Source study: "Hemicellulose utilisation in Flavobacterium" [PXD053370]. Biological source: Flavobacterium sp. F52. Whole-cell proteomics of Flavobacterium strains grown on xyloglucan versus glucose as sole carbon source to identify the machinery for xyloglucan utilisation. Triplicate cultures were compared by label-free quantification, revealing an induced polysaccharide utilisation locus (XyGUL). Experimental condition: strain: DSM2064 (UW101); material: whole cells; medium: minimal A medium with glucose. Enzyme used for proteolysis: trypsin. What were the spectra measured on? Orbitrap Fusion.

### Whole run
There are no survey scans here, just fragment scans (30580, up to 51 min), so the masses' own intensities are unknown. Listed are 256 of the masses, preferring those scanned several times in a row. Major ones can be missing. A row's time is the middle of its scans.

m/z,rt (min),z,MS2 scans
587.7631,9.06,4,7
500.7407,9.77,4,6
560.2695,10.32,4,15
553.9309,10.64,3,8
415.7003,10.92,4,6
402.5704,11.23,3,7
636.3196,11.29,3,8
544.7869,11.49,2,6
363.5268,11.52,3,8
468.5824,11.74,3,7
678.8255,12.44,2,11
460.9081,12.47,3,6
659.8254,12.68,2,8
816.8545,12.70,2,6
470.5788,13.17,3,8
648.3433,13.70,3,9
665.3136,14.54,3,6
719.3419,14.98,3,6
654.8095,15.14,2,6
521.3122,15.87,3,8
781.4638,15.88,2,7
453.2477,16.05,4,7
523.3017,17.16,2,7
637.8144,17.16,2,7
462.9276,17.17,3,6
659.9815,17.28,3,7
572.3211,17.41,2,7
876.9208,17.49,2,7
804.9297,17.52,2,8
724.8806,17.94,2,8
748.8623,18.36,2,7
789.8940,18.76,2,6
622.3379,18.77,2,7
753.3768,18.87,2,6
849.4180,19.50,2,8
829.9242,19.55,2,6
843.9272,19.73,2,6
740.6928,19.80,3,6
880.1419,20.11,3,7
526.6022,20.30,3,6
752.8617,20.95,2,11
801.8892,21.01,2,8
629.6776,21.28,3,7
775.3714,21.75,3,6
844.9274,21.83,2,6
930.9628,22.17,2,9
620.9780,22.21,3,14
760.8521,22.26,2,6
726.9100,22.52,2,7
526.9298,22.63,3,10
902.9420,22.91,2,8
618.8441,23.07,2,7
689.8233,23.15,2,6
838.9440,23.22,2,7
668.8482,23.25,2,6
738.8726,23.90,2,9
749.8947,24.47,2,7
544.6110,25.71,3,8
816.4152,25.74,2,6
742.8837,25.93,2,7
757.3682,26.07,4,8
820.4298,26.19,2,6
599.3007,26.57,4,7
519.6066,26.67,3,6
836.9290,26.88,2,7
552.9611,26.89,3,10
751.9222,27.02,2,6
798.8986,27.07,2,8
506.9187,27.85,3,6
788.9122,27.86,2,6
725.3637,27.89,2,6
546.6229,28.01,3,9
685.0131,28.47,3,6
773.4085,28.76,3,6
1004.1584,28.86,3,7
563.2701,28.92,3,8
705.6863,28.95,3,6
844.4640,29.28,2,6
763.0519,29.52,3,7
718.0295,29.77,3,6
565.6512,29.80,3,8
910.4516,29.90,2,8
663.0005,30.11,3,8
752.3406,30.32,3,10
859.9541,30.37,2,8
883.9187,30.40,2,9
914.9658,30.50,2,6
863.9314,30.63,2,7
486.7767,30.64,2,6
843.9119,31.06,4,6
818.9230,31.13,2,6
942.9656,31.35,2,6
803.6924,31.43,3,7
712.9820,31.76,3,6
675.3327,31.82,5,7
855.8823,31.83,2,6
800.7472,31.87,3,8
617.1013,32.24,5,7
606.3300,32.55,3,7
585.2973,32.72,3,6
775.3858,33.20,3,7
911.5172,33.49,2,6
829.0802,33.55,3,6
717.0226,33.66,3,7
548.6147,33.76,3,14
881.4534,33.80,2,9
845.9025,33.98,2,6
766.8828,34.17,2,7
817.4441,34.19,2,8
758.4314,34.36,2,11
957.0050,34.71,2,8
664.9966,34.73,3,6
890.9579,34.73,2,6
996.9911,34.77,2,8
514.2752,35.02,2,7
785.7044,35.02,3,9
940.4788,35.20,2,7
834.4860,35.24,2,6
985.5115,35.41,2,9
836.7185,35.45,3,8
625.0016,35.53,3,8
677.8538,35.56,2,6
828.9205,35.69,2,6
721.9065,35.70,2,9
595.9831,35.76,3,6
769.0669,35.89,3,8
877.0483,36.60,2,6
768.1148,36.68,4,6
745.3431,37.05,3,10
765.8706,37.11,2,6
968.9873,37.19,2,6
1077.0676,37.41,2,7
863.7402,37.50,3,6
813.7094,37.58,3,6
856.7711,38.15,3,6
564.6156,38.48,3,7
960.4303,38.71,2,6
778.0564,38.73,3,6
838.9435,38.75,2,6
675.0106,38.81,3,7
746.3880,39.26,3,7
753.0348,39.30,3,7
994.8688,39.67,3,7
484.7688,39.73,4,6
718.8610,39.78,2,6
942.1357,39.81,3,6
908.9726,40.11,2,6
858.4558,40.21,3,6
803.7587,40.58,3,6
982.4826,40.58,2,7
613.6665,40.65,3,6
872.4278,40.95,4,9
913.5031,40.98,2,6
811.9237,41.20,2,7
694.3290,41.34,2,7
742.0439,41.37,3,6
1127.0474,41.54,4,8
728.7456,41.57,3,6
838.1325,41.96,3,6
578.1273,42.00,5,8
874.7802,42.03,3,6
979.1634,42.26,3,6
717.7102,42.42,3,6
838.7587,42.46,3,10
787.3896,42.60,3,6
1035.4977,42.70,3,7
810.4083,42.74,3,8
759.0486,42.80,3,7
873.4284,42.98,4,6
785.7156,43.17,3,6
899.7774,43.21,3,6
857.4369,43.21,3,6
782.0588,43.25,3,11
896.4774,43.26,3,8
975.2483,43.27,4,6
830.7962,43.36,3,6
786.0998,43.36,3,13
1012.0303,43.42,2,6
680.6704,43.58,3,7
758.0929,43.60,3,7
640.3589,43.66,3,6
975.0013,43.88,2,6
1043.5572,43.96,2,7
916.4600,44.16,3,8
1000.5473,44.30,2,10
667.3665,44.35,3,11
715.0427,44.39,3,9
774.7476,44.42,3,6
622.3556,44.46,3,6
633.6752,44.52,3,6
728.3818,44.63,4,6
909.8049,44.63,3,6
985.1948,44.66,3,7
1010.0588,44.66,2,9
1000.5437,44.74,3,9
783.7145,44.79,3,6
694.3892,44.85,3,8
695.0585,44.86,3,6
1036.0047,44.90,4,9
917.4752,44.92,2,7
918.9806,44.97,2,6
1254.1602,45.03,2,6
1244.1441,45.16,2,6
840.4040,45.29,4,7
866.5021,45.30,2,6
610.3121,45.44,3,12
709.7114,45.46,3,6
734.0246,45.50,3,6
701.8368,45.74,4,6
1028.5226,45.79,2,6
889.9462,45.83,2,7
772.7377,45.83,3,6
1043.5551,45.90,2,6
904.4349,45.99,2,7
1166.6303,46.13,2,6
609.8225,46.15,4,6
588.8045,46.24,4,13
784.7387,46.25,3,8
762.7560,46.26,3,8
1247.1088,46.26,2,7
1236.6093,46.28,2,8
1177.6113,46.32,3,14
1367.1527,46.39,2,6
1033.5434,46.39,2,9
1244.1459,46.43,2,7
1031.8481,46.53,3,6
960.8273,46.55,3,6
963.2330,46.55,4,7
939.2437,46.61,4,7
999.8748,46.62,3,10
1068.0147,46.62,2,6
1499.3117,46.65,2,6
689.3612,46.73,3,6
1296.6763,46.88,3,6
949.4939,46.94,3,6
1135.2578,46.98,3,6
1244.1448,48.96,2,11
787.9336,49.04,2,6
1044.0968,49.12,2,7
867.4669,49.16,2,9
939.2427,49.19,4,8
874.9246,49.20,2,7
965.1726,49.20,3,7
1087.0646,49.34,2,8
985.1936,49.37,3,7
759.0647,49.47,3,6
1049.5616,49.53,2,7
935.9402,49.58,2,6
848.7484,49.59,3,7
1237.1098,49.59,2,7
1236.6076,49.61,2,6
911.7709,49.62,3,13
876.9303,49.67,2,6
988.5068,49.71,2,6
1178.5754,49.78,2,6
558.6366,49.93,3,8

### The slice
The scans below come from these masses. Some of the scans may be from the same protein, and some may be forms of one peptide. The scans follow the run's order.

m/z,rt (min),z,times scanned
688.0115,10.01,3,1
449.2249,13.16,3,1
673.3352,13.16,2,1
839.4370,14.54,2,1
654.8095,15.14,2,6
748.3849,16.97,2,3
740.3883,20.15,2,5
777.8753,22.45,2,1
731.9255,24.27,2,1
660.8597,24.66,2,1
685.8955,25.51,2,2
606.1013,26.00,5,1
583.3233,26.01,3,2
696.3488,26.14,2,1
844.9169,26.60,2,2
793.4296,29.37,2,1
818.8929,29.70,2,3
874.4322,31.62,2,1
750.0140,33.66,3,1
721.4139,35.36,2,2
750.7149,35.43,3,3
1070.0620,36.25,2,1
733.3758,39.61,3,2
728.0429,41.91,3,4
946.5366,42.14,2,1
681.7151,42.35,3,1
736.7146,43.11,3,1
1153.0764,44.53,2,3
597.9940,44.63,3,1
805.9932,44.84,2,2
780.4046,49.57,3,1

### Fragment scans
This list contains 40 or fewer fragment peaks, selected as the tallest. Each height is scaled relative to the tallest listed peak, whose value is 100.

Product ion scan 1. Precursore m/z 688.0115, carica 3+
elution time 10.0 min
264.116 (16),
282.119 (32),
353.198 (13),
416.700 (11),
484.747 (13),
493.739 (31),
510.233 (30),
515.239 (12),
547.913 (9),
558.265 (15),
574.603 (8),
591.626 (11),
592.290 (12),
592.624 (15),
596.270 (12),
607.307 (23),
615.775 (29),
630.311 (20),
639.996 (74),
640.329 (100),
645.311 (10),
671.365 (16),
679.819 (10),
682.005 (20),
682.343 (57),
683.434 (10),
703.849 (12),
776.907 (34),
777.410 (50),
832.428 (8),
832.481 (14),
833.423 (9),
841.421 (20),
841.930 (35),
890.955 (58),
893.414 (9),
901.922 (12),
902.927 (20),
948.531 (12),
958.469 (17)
Hits:
  SGHVEPNKHEDKNSGSVLK: 99%
What each peak is: 640.329 y(17)^3+ isotope | 639.996 y(17)^3+ | 890.955 y(16)^2+ | 682.343 prec-17^3+ | 777.410 y(14)^2+ isotope | 841.930 y(15)^2+ isotope | 776.907 y(14)^2+ | 282.119 b(3) | 493.739 b(9)^2+ | 510.233 b(5) | 615.775 b(11)^2+ | 607.307 y(11)^2+ | 682.005 prec-18^3+ | 841.421 y(15)^2+ | 958.469 b(18)^2+ | 671.365 y(12)^2+ | 558.265 b(10)^2+ | 832.481 y(8) | 484.747 b(9)-18^2+ | 901.922 b(17)^2+ | 416.700 b(8)-17^2+ | 679.819 b(12)^2+ | 893.414 b(17)-17^2+ | 832.428 y(15)-18^2+

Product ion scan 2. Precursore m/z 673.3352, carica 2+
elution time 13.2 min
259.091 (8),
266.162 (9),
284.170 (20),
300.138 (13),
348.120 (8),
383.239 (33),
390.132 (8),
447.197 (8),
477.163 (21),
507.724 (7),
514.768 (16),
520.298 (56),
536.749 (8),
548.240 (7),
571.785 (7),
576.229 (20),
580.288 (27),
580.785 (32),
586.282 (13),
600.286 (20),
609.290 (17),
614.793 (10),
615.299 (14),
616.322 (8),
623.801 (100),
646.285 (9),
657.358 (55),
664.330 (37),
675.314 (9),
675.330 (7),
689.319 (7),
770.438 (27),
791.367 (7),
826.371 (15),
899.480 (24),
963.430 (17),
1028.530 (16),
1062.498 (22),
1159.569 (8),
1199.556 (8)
Hits:
  VSMEEIHHVHK: 99%
What each peak is: 623.801 y(10)^2+ | 520.298 y(4) | 657.358 y(5) | 664.330 prec-18^2+ | 383.239 y(3) | 580.785 y(9)^2+ isotope | 770.438 y(6) | 580.288 y(9)^2+ | 899.480 y(7) | 1062.498 b(9) | 477.163 int(SMEE) | 284.170 y(2) | 576.229 b(5) | 600.286 b(10)^2+ | 963.430 b(8) | 1028.530 y(8) | 514.768 y(8)^2+ | 826.371 b(7) | 615.299 y(10)-17^2+ | 300.138 b(3)-18 | 614.793 y(10)-18^2+ | 266.162 y(2)-18 | 447.197 b(4) | 1159.569 y(9) | 1199.556 b(10) | 390.132 int(MEE) | 348.120 int(SME) | 259.091 int(EE) | 689.319 b(6) | 548.240 a(5)

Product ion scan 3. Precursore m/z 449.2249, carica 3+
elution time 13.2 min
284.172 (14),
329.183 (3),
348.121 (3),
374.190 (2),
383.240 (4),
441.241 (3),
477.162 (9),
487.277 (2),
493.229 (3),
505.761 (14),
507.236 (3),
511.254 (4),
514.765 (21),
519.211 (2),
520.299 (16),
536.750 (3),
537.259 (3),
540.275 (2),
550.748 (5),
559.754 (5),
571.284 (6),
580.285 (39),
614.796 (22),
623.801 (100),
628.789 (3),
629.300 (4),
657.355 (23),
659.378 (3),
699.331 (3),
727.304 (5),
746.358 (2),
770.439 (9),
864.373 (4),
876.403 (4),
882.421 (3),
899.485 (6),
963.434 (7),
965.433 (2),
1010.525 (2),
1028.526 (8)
The same neutral mass as scan 2, in a different charge state and at about the same time. Shared peaks include scan 2's y(4), y(5), y(6), y(7), y(8), y(8)^2+, y(9)^2+ and y(10)^2+.
Hits:
  VSMEEIHHVHK: 99%
What each peak is: 623.801 y(10)^2+ | 580.285 y(9)^2+ | 657.355 y(5) | 614.796 y(10)-18^2+ | 514.765 y(8)^2+ | 520.299 y(4) | 505.761 y(8)-18^2+ | 284.172 y(2) | 477.162 int(SMEE) | 770.439 y(6) | 1028.526 y(8) | 963.434 b(8) | 899.485 y(7) | 571.284 y(9)-18^2+ | 511.254 int(HHVH) | 383.240 y(3) | 348.121 int(SME) | 441.241 y(7)-18^2+ | 329.183 y(5)^2+ | 1010.525 y(8)-18 | 487.277 int(IHHV)

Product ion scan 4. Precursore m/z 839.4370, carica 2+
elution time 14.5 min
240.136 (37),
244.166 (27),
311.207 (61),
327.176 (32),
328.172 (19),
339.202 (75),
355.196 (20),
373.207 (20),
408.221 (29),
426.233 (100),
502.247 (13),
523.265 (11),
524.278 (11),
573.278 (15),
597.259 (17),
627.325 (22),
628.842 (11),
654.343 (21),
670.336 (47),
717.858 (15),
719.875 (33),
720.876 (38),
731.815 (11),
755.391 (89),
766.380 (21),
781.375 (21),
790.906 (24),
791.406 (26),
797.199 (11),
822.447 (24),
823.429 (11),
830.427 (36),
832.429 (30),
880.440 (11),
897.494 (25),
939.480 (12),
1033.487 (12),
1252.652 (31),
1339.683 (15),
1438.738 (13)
Hits:
  PAAVSPEEPVKAEEPK: 99%
What each peak is: 426.233 b(5) | 755.391 y(14)^2+ | 339.202 b(4) | 311.207 a(4) | 670.336 y(12)^2+ | 240.136 b(3) | 830.427 prec-18^2+ | 719.875 y(13)^2+ | 1252.652 y(11) | 408.221 b(5)-18 | 244.166 y(2) | 791.406 y(15)^2+ isotope | 897.494 y(8) | 790.906 y(15)^2+ | 781.375 b(8) | 654.343 int(PVKAEE) | 766.380 b(15)^2+ | 373.207 y(3) | 355.196 y(3)-18 | 717.858 b(14)^2+ | 1339.683 y(12) | 573.278 y(5) | 1438.738 y(13) | 502.247 y(4)

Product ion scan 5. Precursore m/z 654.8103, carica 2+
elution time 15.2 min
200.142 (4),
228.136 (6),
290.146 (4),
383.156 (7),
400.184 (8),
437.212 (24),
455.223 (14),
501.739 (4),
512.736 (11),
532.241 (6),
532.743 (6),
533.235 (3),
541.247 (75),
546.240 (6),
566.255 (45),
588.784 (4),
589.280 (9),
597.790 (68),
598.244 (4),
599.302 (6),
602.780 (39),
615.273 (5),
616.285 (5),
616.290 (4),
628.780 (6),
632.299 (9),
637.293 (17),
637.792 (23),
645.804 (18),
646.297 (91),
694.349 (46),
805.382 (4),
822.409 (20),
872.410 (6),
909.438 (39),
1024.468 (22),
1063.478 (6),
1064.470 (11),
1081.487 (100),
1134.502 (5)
Hits:
  NLGDSQKEFDR: 99%
What each peak is: 1081.487 y(9) | 646.297 prec-17^2+ | 541.247 y(9)^2+ | 597.790 y(10)^2+ | 694.349 y(5) | 566.255 y(4) | 909.438 y(7) | 437.212 y(3) | 1024.468 y(8) | 822.409 y(6) | 645.804 prec-18^2+ | 455.223 y(7)^2+ | 1064.470 y(9)-17 | 512.736 y(8)^2+ | 589.280 y(10)-17^2+ | 400.184 b(4) | 383.156 b(4)-17 | 228.136 b(2) | 1063.478 y(9)-18 | 532.743 y(9)-18^2+ isotope | 532.241 y(9)-18^2+ | 872.410 b(8) | 1134.502 b(10) | 615.273 b(6) | 290.146 y(2) | 588.784 y(10)-18^2+ | 598.244 b(6)-17 | 805.382 y(6)-17

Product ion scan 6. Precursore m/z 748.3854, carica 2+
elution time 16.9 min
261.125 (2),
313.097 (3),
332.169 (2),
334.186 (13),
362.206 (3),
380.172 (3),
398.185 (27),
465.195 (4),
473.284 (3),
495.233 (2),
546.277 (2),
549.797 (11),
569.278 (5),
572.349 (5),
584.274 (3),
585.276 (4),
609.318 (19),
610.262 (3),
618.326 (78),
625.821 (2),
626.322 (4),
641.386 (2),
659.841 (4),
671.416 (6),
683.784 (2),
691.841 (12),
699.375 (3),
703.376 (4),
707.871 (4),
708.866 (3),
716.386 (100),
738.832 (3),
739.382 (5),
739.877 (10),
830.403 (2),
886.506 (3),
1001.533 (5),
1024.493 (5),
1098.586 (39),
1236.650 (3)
Hits:
  IM(ox)HPDNTVVAQVR: 99%
What each peak is: 716.386 prec-64^2+ | 618.326 y(11)^2+ | 1098.586 y(10) | 398.185 b(3) | 609.318 y(11)-18^2+ | 334.186 b(3)-64 | 691.841 y(12)^2+ | 549.797 y(10)^2+ | 739.877 prec-17^2+ | 671.416 y(6) | 739.382 prec-18^2+ | 1001.533 y(9) | 572.349 y(5) | 659.841 y(12)-64^2+ | 886.506 y(8) | 473.284 y(4) | 380.172 b(3)-18 | 610.262 b(5) | 495.233 b(4) | 261.125 b(2)

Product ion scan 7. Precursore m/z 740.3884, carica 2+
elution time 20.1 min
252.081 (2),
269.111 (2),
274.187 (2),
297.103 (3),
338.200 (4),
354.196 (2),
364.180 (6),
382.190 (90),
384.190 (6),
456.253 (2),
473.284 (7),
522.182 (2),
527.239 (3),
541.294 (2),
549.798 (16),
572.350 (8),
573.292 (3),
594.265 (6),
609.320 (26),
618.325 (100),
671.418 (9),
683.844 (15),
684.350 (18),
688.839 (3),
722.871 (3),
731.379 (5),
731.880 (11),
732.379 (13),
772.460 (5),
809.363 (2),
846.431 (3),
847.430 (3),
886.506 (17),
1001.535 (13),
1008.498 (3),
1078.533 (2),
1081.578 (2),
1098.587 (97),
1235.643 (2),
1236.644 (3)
Relative to scan 6, this peptide measures about 15.99 Da lighter. The peaks in common include scan 6's y(4), y(5), y(6), y(8), y(9), y(10), y(10)^2+ and y(11)^2+. Shifted by that mass, divided by the ion's charge: scan 6's b(3) to 382.190, b(5) to 594.265, y(12)^2+ to 683.844.
Hits:
  IMHPDNTVVAQVR: 99%
What each peak is: 618.325 y(11)^2+ | 1098.587 y(10) | 382.190 b(3) | 609.320 y(11)-18^2+ | 684.350 y(12)^2+ isotope | 886.506 y(8) | 549.798 y(10)^2+ | 683.844 y(12)^2+ | 732.379 prec-17^2+ isotope | 1001.535 y(9) | 731.880 prec-17^2+ | 671.418 y(6) | 572.350 y(5) | 473.284 y(4) | 594.265 b(5) | 364.180 b(3)-18 | 731.379 prec-18^2+ | 772.460 y(7) | 1236.644 y(11) isotope | 1235.643 y(11) | 456.253 y(4)-17 | 274.187 y(2) | 354.196 a(3) | 809.363 b(7) | 1078.533 b(10)

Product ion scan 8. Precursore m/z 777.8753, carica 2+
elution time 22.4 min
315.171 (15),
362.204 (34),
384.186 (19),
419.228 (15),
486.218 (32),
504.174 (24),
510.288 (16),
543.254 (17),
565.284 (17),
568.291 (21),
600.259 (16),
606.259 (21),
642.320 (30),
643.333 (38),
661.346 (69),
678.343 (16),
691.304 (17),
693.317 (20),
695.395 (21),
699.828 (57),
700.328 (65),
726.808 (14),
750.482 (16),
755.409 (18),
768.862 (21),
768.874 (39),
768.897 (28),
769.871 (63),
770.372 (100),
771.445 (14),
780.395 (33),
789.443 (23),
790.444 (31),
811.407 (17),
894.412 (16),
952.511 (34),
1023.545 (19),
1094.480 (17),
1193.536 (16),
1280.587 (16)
Hits:
  GVDMEAYKAEVSQK: 99%
What each peak is: 661.346 y(6) | 700.328 y(12)^2+ isotope | 699.828 y(12)^2+ | 768.874 prec-18^2+ | 643.333 y(6)-18 | 362.204 y(3) | 952.511 y(8) | 642.320 y(11)^2+ | 789.443 y(7) | 568.291 y(10)-17^2+ | 1023.545 y(9) | 1094.480 b(10) | 894.412 b(8) | 1193.536 b(11) | 1280.587 b(12) | 771.445 y(7)-18

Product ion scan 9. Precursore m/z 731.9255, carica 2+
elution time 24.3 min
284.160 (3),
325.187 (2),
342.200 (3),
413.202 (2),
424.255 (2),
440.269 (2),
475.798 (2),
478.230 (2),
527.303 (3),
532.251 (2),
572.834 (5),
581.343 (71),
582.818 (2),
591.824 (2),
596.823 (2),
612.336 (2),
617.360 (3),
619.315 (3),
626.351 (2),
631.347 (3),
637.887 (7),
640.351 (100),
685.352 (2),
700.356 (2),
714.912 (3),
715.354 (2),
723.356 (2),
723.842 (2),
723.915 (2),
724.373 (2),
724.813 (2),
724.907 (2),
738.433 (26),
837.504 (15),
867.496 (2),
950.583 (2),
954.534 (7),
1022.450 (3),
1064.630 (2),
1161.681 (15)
Hits:
  STIPNLVGQIHKR: 99%
What each peak is: 581.343 y(10)^2+ | 738.433 y(6) | 1161.681 y(10) | 837.504 y(7) | 637.887 y(11)^2+ | 572.834 y(10)-17^2+ | 284.160 b(3)-18 | 424.255 int(PNLV) | 950.583 y(8) | 440.269 y(3) | 626.351 b(6) | 475.798 y(8)^2+ | 1064.630 y(9) | 325.187 int(IPN)

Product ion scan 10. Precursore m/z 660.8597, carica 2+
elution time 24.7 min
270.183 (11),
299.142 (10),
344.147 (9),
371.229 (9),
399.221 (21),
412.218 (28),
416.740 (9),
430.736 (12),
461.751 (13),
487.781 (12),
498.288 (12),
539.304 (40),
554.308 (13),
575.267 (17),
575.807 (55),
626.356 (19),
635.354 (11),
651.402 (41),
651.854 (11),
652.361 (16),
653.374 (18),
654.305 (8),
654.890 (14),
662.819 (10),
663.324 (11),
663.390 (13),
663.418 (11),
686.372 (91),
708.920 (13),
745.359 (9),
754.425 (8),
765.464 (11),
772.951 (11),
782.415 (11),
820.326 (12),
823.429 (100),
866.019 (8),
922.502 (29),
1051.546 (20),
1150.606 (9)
Hits:
  GLVEVHFHNLR: 99%
Protein: tRNA (guanine-N(1)-)-methyltransferase (trmD, A0A444VXU9, Flavobacterium anhuiense)
What each peak is: 823.429 y(6) | 686.372 y(5) | 575.807 y(9)^2+ | 539.304 y(4) | 922.502 y(7) | 412.218 y(6)^2+ | 399.221 b(4) | 1051.546 y(8) | 652.361 prec-18^2+ isotope | 461.751 y(7)^2+ | 498.288 b(5) | 782.415 b(7) | 635.354 b(6) | 651.854 prec-18^2+ | 270.183 b(3) | 371.229 a(4) | 1150.606 y(9) | 754.425 a(7)

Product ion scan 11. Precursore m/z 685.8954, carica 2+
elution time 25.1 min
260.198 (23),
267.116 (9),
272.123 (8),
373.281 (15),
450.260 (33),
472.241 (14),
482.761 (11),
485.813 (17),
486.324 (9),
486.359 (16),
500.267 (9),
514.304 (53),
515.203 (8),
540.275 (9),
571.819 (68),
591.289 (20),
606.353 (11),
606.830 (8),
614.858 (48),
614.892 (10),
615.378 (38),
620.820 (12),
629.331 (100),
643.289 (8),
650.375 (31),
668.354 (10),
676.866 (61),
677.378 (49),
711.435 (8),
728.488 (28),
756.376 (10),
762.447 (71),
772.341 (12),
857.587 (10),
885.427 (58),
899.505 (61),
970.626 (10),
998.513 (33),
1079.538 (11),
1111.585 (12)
Hits:
  AAEENKEIILLK: 99%
What each peak is: 885.427 b(8) | 677.378 prec-17^2+ | 614.858 y(10)^2+ | 998.513 b(9) | 650.375 y(11)^2+ | 728.488 y(6) | 260.198 y(2) | 485.813 y(8)^2+ | 486.359 y(4) | 373.281 y(3) | 772.341 b(7) | 1111.585 b(10) | 606.353 y(10)-17^2+ | 970.626 y(8) | 272.123 b(3) | 515.203 b(5) | 643.289 b(6)

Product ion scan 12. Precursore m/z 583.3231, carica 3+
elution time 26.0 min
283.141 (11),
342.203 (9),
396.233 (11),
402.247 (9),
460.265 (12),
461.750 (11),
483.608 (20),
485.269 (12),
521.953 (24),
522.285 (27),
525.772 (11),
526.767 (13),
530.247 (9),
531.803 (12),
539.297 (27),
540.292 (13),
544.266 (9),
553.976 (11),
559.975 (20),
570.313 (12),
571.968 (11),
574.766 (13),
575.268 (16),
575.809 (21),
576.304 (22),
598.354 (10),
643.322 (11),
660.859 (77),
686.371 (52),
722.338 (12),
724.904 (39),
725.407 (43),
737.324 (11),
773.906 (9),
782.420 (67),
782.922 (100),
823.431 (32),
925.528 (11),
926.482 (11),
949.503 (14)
Against scan 10, the neutral mass is about 427.24 Da heavier. Shared peaks include that scan's y(4), y(5), y(6), y(7)^2+ and y(9)^2+. Moved by the same mass: that scan's b(5) to 925.528 (b(9) here).
Hits:
  AIDKGLVEVHFHNLR: 99%
Protein: tRNA (guanine-N(1)-)-methyltransferase (trmD, A0A444VXU9, Flavobacterium anhuiense)
What each peak is: 782.922 y(13)^2+ isotope | 660.859 y(11)^2+ | 782.420 y(13)^2+ | 686.371 y(5) | 725.407 y(12)^2+ isotope | 724.904 y(12)^2+ | 823.431 y(6) | 522.285 y(4)-17 | 539.297 y(4) | 521.953 y(13)^3+ | 575.809 y(9)^2+ | 483.608 y(12)^3+ | 531.803 b(10)^2+ | 485.269 b(5) | 925.528 b(9) | 461.750 y(7)^2+ | 598.354 b(6) | 402.247 y(3) | 773.906 y(13)-17^2+ | 342.203 int(LVE)

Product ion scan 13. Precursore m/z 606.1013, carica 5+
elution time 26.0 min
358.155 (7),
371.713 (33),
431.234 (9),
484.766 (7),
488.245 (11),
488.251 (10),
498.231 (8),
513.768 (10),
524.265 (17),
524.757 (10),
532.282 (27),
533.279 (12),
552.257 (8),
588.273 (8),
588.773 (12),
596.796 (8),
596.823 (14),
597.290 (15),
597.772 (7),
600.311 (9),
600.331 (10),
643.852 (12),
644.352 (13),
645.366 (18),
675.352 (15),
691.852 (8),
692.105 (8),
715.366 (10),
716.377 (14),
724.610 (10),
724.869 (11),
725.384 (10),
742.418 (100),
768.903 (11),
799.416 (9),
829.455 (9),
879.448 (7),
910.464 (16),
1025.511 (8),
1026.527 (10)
Hits:
  MNEEKGDAKPDKFSYSDLTKPLTQQR: 90%
What each peak is: 742.418 y(6) | 371.713 y(6)^2+ | 532.282 y(4) | 645.366 y(5) | 675.352 y(17)^3+ | 716.377 y(12)-18^2+ | 644.352 y(11)^2+ isotope | 643.852 y(11)^2+ | 768.903 y(13)^2+ | 600.331 y(10)^2+ | 725.384 y(12)^2+ | 488.251 int(PDKF) | 431.234 y(3)

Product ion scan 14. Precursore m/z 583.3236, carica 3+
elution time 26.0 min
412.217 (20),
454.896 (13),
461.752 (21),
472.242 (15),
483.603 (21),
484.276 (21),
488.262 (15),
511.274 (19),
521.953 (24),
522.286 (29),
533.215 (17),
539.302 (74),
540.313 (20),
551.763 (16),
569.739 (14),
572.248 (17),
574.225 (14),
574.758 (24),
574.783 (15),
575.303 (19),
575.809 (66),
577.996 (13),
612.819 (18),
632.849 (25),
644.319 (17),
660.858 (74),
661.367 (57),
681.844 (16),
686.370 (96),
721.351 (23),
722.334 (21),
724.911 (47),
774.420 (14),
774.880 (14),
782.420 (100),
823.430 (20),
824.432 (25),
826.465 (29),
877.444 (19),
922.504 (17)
The same precursor as scan 12 and at about the same time. Recurring here: that scan's y(6), y(7)^2+, y(9)^2+, y(11)^2+, y(12)^2+, y(12)^3+, y(13)^2+ and y(13)^3+.
Hits:
  AIDKGLVEVHFHNLR: 99%
Protein: tRNA (guanine-N(1)-)-methyltransferase (trmD, A0A444VXU9, Flavobacterium anhuiense)
What each peak is: 782.420 y(13)^2+ | 686.370 y(5) | 539.302 y(4) | 660.858 y(11)^2+ | 575.809 y(9)^2+ | 724.911 y(12)^2+ | 826.465 b(8) | 522.286 y(13)^3+ isotope | 521.953 y(13)^3+ | 483.603 y(12)^3+ | 461.752 y(7)^2+ | 412.217 y(6)^2+ | 823.430 y(6) | 922.504 y(7)

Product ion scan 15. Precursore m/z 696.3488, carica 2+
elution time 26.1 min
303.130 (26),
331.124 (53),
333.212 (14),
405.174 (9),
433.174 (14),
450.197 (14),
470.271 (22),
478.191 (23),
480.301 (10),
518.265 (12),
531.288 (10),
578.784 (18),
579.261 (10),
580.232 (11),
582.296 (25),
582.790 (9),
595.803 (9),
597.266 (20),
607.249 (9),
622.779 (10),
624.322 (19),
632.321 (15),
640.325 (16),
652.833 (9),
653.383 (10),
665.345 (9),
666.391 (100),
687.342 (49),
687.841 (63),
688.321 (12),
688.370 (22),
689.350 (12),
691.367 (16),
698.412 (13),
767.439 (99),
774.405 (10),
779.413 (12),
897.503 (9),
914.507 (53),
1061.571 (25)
Hits:
  SGGEFFTPVHVSK: 99%
What each peak is: 666.391 y(6) | 767.439 y(7) | 687.841 prec-17^2+ | 331.124 b(4) | 914.507 y(8) | 687.342 prec-18^2+ | 303.130 a(4) | 1061.571 y(9) | 478.191 b(5) | 470.271 y(4) | 624.322 y(11)^2+ | 450.197 a(5) | 333.212 y(3) | 531.288 y(9)^2+ | 652.833 y(12)^2+ | 607.249 b(6)-18

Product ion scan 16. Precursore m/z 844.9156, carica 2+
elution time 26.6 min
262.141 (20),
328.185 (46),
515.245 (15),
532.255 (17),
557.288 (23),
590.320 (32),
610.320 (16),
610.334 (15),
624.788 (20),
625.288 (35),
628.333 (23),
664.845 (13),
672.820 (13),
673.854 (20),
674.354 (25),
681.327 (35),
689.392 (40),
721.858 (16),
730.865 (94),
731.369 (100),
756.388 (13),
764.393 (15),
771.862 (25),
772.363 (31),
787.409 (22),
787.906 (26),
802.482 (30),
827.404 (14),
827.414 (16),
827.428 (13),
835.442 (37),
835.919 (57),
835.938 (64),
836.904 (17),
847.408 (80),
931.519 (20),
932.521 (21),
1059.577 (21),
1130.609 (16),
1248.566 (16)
Hits:
  DIVLGEHFEQMKDK: 99%
What each peak is: 731.369 y(12)^2+ isotope | 730.865 y(12)^2+ | 835.919 prec-18^2+ | 328.185 b(3) | 681.327 y(11)^2+ | 772.363 b(13)^2+ isotope | 787.906 y(13)^2+ isotope | 771.862 b(13)^2+ | 787.409 y(13)^2+ | 624.788 y(10)^2+ | 262.141 y(2) | 721.858 y(12)-18^2+ | 1248.566 y(10) | 764.393 b(7) | 672.820 y(11)-17^2+

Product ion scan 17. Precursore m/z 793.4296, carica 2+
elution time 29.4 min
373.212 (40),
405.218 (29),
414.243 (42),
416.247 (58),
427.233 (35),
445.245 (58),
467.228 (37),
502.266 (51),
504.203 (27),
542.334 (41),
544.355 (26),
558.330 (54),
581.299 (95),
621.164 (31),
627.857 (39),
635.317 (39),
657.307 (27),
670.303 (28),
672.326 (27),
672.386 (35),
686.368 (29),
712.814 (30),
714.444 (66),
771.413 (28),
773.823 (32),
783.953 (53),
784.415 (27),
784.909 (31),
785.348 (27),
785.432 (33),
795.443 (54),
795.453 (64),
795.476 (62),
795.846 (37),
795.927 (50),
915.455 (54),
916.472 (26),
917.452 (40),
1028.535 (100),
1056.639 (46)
Hits:
  MVTLIIEDEKPAAR: 90%
What each peak is: 1028.535 y(9) | 445.245 b(4) | 915.455 y(8) | 558.330 b(5) | 414.243 y(4) | 542.334 y(5) | 627.857 y(11)^2+ | 427.233 b(4)-18 | 784.909 prec-17^2+ | 784.415 prec-18^2+

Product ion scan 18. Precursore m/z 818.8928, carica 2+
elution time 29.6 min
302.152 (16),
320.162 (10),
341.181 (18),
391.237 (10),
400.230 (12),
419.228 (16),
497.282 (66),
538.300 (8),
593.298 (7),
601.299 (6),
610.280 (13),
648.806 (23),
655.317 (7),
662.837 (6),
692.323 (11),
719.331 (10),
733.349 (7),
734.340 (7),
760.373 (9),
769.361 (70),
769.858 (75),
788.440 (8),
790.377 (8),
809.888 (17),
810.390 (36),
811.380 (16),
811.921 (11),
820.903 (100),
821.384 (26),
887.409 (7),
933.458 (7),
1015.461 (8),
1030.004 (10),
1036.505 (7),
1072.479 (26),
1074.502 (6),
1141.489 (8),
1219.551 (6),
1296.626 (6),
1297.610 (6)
Hits:
  VPGSPYEFNQELEK: 90%
What each peak is: 769.858 y(13)^2+ isotope | 769.361 y(13)^2+ | 810.390 prec-17^2+ | 648.806 y(10)^2+ | 341.181 b(4) | 809.888 prec-18^2+ | 692.323 y(11)^2+ | 760.373 y(6) | 1036.505 y(8) | 1296.626 y(10) | 601.299 b(6)
Likely interfering peptide: ATFVFGQM(ox)NEPPGAR, charge 2, m/z 819.39; its peaks: 320.162 b(3) | 400.230 y(4) | 419.228 b(4) | 497.282 y(5) | 1015.461 y(9) | 1072.479 y(10) | 1141.489 b(10) | 1219.551 y(11)

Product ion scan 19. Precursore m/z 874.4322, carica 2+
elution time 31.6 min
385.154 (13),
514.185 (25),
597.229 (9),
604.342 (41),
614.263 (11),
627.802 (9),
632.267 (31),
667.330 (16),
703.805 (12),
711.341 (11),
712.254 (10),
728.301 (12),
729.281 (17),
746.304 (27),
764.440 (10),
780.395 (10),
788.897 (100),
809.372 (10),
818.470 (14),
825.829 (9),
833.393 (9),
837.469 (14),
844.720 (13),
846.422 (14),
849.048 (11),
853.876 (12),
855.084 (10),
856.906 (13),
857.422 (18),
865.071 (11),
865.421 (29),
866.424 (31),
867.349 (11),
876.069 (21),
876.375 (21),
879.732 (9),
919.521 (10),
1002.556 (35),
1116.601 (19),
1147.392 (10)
Hits:
  GNPDFTNPSTIATGSLR: 90%
What each peak is: 788.897 y(15)^2+ | 604.342 y(6) | 1002.556 y(10) | 632.267 b(6) | 865.421 prec-18^2+ | 746.304 b(7) | 514.185 b(5)-17 | 1116.601 y(11) | 729.281 b(7)-17 | 818.470 y(8) | 728.301 b(7)-18 | 614.263 b(6)-18 | 780.395 y(15)-17^2+

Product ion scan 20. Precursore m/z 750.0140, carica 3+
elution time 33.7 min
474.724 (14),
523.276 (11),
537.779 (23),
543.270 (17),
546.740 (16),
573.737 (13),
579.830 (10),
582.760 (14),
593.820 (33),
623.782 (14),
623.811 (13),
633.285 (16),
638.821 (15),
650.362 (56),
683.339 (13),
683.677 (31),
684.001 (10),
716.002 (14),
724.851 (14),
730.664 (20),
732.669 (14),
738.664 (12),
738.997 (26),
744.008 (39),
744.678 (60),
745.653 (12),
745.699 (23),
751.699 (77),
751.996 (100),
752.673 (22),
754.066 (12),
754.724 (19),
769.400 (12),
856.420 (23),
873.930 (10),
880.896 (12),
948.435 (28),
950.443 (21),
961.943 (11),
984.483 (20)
Hits:
  YDHTNSIFNATQSYNMTLK: 90%
What each peak is: 744.008 prec-18^3+ | 856.420 y(7) | 984.483 y(8) | 543.270 y(9)^2+ | 546.740 b(9)^2+ | 623.782 b(11)-18^2+ | 573.737 b(10)-17^2+ | 769.400 y(6)

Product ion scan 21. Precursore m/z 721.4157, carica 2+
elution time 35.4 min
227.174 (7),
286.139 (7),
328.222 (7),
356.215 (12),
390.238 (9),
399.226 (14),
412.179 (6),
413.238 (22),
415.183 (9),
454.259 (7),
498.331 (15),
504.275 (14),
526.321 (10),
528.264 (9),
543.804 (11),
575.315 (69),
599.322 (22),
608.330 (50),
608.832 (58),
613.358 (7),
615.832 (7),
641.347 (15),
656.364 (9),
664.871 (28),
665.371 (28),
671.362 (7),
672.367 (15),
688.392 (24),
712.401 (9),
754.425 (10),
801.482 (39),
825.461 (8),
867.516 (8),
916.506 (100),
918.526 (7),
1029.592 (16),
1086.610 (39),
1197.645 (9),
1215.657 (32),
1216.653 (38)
Hits:
  LLEGIDLLANDKK: 99%
What each peak is: 916.506 y(8) | 575.315 y(5) | 608.832 y(11)^2+ isotope | 608.330 y(11)^2+ | 801.482 y(7) | 1086.610 y(10) | 1216.653 y(11) isotope | 1215.657 y(11) | 664.871 y(12)^2+ | 665.371 y(12)^2+ isotope | 688.392 y(6) | 599.322 y(11)-18^2+ | 413.238 b(4) | 1029.592 y(9) | 641.347 b(6) | 504.275 y(4) | 356.215 b(3) | 543.804 y(10)^2+ | 754.425 b(7) | 526.321 b(5) | 712.401 prec-18^2+ | 1197.645 y(11)-18 | 390.238 y(3) | 415.183 int(EGID) | 656.364 y(12)-17^2+ | 867.516 b(8) | 286.139 int(GID) | 227.174 b(2) | 328.222 a(3) | 671.362 y(6)-17

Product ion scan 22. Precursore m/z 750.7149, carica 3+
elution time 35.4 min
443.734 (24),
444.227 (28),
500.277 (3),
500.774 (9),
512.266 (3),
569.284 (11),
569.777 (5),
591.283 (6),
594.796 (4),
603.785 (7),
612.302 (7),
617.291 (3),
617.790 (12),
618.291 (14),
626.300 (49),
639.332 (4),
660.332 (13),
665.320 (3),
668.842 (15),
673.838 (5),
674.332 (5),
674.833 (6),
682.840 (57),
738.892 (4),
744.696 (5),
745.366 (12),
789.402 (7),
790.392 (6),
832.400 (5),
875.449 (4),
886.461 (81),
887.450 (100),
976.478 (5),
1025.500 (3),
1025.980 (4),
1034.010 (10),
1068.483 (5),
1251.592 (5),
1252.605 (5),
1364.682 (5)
Hits:
  ALDSLHLGSQDNLPSDVLNNK: 90%
What each peak is: 886.461 y(8) | 682.840 b(13)^2+ | 626.300 b(12)^2+ | 443.734 y(8)^2+ | 618.291 b(12)-17^2+ isotope | 617.790 b(12)-17^2+ | 569.284 b(11)^2+ | 789.402 y(7) | 674.833 b(13)-17^2+ isotope | 832.400 b(16)^2+ | 674.332 b(13)-17^2+ | 1364.682 b(13) | 1252.605 b(12) isotope | 673.838 b(13)-18^2+ | 1251.592 b(12) | 500.277 b(5) | 617.291 b(12)-18^2+

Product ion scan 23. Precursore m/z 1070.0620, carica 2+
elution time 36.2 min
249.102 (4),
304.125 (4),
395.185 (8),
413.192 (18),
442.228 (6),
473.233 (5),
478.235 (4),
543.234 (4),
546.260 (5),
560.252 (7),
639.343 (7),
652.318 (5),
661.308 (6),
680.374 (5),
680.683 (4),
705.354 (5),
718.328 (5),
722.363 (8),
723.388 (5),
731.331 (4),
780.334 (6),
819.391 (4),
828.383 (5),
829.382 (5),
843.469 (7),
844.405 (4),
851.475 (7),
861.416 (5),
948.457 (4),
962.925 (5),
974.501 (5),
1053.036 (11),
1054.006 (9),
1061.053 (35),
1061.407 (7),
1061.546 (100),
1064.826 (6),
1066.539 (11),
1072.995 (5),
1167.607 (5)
Hits:
  QHFFTSILVTDKPFETTK: 90%
What each peak is: 1061.546 prec-17^2+ | 1061.053 prec-18^2+ | 413.192 b(3) | 1066.539 y(9) | 722.363 y(6) | 395.185 b(3)-18 | 560.252 b(4) | 442.228 int(TDKP) | 661.308 b(5) | 861.416 b(7) | 705.354 y(6)-17 | 974.501 b(8) | 844.405 b(7)-17 | 948.457 y(8)-17 | 249.102 b(2)-17 | 543.234 b(4)-17

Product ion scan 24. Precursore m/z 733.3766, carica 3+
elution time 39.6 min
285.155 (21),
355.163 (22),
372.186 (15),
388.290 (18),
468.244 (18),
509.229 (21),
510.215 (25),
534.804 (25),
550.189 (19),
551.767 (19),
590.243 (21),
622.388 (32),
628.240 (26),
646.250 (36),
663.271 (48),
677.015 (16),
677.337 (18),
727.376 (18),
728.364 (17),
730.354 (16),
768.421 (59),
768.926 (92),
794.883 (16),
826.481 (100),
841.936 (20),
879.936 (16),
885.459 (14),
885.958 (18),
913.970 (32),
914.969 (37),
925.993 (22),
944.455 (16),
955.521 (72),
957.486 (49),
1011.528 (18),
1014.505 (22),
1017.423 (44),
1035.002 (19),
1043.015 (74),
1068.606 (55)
Hits:
  IGNSGSM(ox)PQEIIEGFAYLKK: 99%
What each peak is: 826.481 y(7) | 768.926 y(13)^2+ isotope | 1043.015 y(19)^2+ | 955.521 y(8) | 768.421 y(13)^2+ | 1068.606 y(9) | 957.486 y(17)^2+ | 663.271 b(7) | 1017.423 b(10) | 646.250 b(7)-17 | 913.970 y(16)^2+ | 622.388 y(5) | 534.804 y(9)^2+ | 355.163 b(4)-17 | 1014.505 y(18)^2+ | 285.155 b(3) | 841.936 y(14)^2+ | 468.244 int(PQEI) | 388.290 y(3) | 727.376 prec-18^3+ | 885.958 y(15)^2+ isotope | 372.186 b(4) | 885.459 y(15)^2+

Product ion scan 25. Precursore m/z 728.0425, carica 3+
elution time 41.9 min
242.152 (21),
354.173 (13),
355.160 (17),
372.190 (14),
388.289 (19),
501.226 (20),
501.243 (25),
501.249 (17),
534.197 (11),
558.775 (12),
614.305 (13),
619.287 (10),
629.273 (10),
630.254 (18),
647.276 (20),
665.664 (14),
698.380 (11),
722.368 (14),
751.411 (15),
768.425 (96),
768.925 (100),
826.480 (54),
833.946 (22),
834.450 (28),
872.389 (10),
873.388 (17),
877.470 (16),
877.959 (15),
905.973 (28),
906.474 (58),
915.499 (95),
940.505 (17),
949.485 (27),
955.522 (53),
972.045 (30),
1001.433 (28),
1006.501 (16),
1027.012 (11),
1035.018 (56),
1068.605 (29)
Against scan 24, this peptide measures about 16.00 Da lighter. The peaks in common include scan 24's b(4), y(3), y(7), y(8), y(9) and y(13)^2+. Shifted by that mass, divided by the ion's charge: that scan's b(7) to 647.276, b(10) to 1001.433, y(14)^2+ to 833.946, y(15)^2+ to 877.470, y(16)^2+ to 905.973.
Hits:
  IGNSGSMPQEIIEGFAYLKK: 99%
What each peak is: 768.925 y(13)^2+ isotope | 768.425 y(13)^2+ | 906.474 y(16)^2+ isotope | 1035.018 y(19)^2+ | 826.480 y(7) | 955.522 y(8) | 1068.605 y(9) | 905.973 y(16)^2+ | 1001.433 b(10) | 834.450 y(14)^2+ isotope | 949.485 y(17)^2+ | 833.946 y(14)^2+ | 647.276 b(7) | 388.289 y(3) | 630.254 b(7)-17 | 355.160 b(4)-17 | 877.470 y(15)^2+ | 1006.501 y(18)^2+ | 722.368 prec-17^3+ | 372.190 b(4) | 354.173 b(4)-18 | 629.273 b(7)-18 | 619.287 a(7) | 872.389 b(9)

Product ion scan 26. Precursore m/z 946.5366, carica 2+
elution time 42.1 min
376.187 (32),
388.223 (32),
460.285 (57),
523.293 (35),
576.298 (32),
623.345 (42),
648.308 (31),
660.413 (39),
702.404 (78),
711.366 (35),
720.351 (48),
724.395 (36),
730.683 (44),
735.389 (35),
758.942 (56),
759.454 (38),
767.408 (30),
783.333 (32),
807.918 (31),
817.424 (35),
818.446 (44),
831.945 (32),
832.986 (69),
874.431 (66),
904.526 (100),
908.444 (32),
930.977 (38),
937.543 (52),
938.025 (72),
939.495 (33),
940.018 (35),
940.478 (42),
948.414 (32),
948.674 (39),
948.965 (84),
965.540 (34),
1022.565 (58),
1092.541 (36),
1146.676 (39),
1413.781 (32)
Hits:
  EVFISGLNKPFGMLVLK: 90%
Protein: Membrane bound L-sorbosone dehydrogenase (BB050_02094, A0AAC9D086, Flavobacterium anhuiense)
What each peak is: 904.526 y(8) | 702.404 y(13)^2+ | 938.025 prec-17^2+ | 758.942 y(14)^2+ | 937.543 prec-18^2+ | 660.413 y(6) | 1146.676 y(10) | 576.298 b(5) | 376.187 b(3) | 767.408 b(14)^2+

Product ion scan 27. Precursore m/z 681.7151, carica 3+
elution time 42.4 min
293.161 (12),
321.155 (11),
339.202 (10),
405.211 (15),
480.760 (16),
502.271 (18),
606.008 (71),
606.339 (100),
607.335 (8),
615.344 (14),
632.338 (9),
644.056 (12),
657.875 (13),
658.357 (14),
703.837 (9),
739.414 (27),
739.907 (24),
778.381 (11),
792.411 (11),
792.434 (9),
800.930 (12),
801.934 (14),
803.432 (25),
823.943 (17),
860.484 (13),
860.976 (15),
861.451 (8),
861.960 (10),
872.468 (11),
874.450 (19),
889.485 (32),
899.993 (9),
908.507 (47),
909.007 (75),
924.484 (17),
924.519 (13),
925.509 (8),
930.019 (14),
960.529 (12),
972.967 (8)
Hits:
  GGLPIQYIIQAPNFDKLR: 90%
Protein: Multidrug efflux pump (SAMN02927916_2109, A0ABY0LNZ1, Flavobacterium anhuiense)
What each peak is: 606.339 y(15)^3+ isotope | 909.007 y(15)^2+ isotope | 606.008 y(15)^3+ | 908.507 y(15)^2+ | 889.485 y(7) | 739.414 y(12)^2+ | 803.432 y(13)^2+ | 480.760 y(8)^2+ | 405.211 int(IQY) | 615.344 int(PIQYI) | 657.875 y(11)^2+ | 960.529 y(8) | 872.468 y(7)-17 | 339.202 int(PIQ) | 899.993 y(15)-17^2+ | 792.434 y(6)

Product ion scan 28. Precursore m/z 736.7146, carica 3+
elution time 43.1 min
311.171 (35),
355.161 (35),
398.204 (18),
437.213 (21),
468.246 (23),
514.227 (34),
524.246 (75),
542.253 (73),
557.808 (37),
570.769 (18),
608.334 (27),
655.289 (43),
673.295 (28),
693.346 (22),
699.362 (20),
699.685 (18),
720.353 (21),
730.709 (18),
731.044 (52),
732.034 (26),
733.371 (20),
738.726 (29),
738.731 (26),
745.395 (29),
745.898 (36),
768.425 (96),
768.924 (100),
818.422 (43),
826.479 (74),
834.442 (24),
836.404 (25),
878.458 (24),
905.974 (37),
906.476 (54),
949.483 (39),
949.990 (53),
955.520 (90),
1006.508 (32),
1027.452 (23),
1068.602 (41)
Hits:
  (+26)-IGNSGSMPQEIIEGFAYLKK: 35%
  something else: 65%
What each peak is: 768.924 y(13)^2+ isotope | 768.425 y(13)^2+ | 955.520 y(8) | 524.246 b(6)-18 | 826.479 y(7) | 542.253 b(6) | 906.476 y(16)^2+ isotope | 949.990 y(17)^2+ isotope | 731.044 prec-17^3+ | 655.289 b(7)-18 | 1068.602 y(9) | 949.483 y(17)^2+ | 905.974 y(16)^2+ | 355.161 int(PQE) | 311.171 b(3) | 1006.508 y(18)^2+ | 673.295 b(7) | 1027.452 b(10) | 468.246 int(PQEI) | 437.213 b(5)-18 | 398.204 b(4) | 730.709 prec-18^3+

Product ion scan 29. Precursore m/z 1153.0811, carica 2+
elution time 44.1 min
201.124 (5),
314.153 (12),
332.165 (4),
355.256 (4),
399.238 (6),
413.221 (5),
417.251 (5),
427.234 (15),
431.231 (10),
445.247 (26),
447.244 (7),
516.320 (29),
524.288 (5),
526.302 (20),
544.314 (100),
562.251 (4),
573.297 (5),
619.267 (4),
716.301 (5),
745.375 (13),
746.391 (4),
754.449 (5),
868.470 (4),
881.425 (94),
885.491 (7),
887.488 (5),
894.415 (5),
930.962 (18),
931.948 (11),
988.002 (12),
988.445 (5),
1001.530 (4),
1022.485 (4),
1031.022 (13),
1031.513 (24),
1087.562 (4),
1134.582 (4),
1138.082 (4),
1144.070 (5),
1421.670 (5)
Hits: unassigned

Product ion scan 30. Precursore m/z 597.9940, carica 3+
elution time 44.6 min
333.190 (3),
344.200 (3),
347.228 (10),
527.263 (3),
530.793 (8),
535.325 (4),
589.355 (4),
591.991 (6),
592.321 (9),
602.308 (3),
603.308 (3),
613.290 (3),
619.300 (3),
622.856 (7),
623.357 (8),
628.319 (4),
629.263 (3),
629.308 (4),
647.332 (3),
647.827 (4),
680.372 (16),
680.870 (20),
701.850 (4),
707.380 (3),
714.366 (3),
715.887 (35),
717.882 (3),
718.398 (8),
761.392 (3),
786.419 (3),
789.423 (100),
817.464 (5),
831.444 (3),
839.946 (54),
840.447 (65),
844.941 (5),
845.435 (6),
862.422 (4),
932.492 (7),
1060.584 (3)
Hits:
  LTFADALKDVEEISIK: 99%
What each peak is: 789.423 y(14)^2+ | 840.447 y(15)^2+ isotope | 839.946 y(15)^2+ | 715.887 y(13)^2+ | 680.870 y(12)^2+ isotope | 680.372 y(12)^2+ | 347.228 y(3) | 592.321 prec-17^3+ | 530.793 y(9)^2+ | 718.398 y(6) | 623.357 y(11)^2+ isotope | 622.856 y(11)^2+ | 932.492 y(8) | 591.991 prec-18^3+ | 817.464 y(7) | 589.355 y(5) | 344.200 b(3)-18 | 1060.584 y(9) | 714.366 b(13)-18^2+ | 619.300 b(6) | 707.380 y(13)-17^2+ | 602.308 b(11)^2+

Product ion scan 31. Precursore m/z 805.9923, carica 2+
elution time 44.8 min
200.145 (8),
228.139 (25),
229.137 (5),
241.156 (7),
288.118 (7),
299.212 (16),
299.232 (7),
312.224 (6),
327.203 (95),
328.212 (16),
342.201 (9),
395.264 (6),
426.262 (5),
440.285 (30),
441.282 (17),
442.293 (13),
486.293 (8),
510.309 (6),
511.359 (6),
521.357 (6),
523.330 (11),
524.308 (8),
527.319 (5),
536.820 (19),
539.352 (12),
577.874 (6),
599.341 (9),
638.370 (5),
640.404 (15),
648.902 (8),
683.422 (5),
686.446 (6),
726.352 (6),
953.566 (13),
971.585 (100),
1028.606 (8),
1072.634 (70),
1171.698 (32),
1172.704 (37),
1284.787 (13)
Hits:
  NIVIVTPSTLLATLR: 90%
Protein: DNA recombination protein RmuC (rmuC, A0AAC9D2Z8, Flavobacterium anhuiense)
What each peak is: 971.585 y(9) | 327.203 b(3) | 1072.634 y(10) | 1172.704 y(11) isotope | 1171.698 y(11) | 440.285 b(4) | 536.820 y(10)^2+ | 640.404 b(6) | 953.566 y(9)-18 | 1284.787 y(12) | 539.352 b(5) | 486.293 y(9)^2+ | 511.359 a(5) | 686.446 y(6) | 683.422 y(13)-18^2+

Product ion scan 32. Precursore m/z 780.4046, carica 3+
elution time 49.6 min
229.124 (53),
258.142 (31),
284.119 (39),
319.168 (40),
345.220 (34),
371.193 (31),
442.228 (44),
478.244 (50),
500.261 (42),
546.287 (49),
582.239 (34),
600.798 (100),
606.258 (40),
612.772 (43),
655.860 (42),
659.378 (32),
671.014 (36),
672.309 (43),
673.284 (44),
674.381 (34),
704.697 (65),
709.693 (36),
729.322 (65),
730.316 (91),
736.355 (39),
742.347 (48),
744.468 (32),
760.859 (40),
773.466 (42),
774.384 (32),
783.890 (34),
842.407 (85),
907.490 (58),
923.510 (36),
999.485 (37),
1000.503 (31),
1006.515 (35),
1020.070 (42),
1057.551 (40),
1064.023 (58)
Hits: none found

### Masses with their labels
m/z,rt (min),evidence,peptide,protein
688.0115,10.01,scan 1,SGHVEPNKHEDKNSGSVLK,-
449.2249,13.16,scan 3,VSMEEIHHVHK,-
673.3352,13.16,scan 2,VSMEEIHHVHK,-
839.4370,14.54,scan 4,PAAVSPEEPVKAEEPK,-
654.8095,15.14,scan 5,NLGDSQKEFDR,-
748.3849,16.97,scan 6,IM(ox)HPDNTVVAQVR,-
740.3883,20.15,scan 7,IMHPDNTVVAQVR,-
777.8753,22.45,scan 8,GVDMEAYKAEVSQK,-
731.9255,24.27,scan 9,STIPNLVGQIHKR,-
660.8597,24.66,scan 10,GLVEVHFHNLR,trmD
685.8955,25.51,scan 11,AAEENKEIILLK,-
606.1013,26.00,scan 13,MNEEKGDAKPDKFSYSDLTKPLTQQR,-
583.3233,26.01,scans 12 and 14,AIDKGLVEVHFHNLR,trmD
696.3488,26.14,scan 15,SGGEFFTPVHVSK,-
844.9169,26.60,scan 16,DIVLGEHFEQMKDK,-
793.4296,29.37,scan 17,MVTLIIEDEKPAAR,-
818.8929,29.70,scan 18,VPGSPYEFNQELEK,-
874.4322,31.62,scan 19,GNPDFTNPSTIATGSLR,-
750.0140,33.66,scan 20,YDHTNSIFNATQSYNMTLK,-
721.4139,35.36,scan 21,LLEGIDLLANDKK,-
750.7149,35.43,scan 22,ALDSLHLGSQDNLPSDVLNNK,-
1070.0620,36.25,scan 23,QHFFTSILVTDKPFETTK,-
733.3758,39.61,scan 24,IGNSGSM(ox)PQEIIEGFAYLKK,-
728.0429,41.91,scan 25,IGNSGSMPQEIIEGFAYLKK,-
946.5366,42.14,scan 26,EVFISGLNKPFGMLVLK,Membrane bound L-sorbosone dehydrogenase (A0AAC9D086)
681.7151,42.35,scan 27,GGLPIQYIIQAPNFDKLR,Multidrug efflux pump (A0ABY0LNZ1)
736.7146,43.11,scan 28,(+26)-IGNSGSMPQEIIEGFAYLKK (only a guess),-
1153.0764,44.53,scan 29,unknown,-
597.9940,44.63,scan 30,LTFADALKDVEEISIK,-
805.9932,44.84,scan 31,NIVIVTPSTLLATLR,rmuC
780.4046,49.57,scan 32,unknown,-

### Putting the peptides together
- Scans 10, 12 and 14: 2 peptides of tRNA (guanine-N(1)-)-methyltransferase (trmD, A0A444VXU9, Flavobacterium anhuiense). These scans cover residues 25-39 of its 225 residues.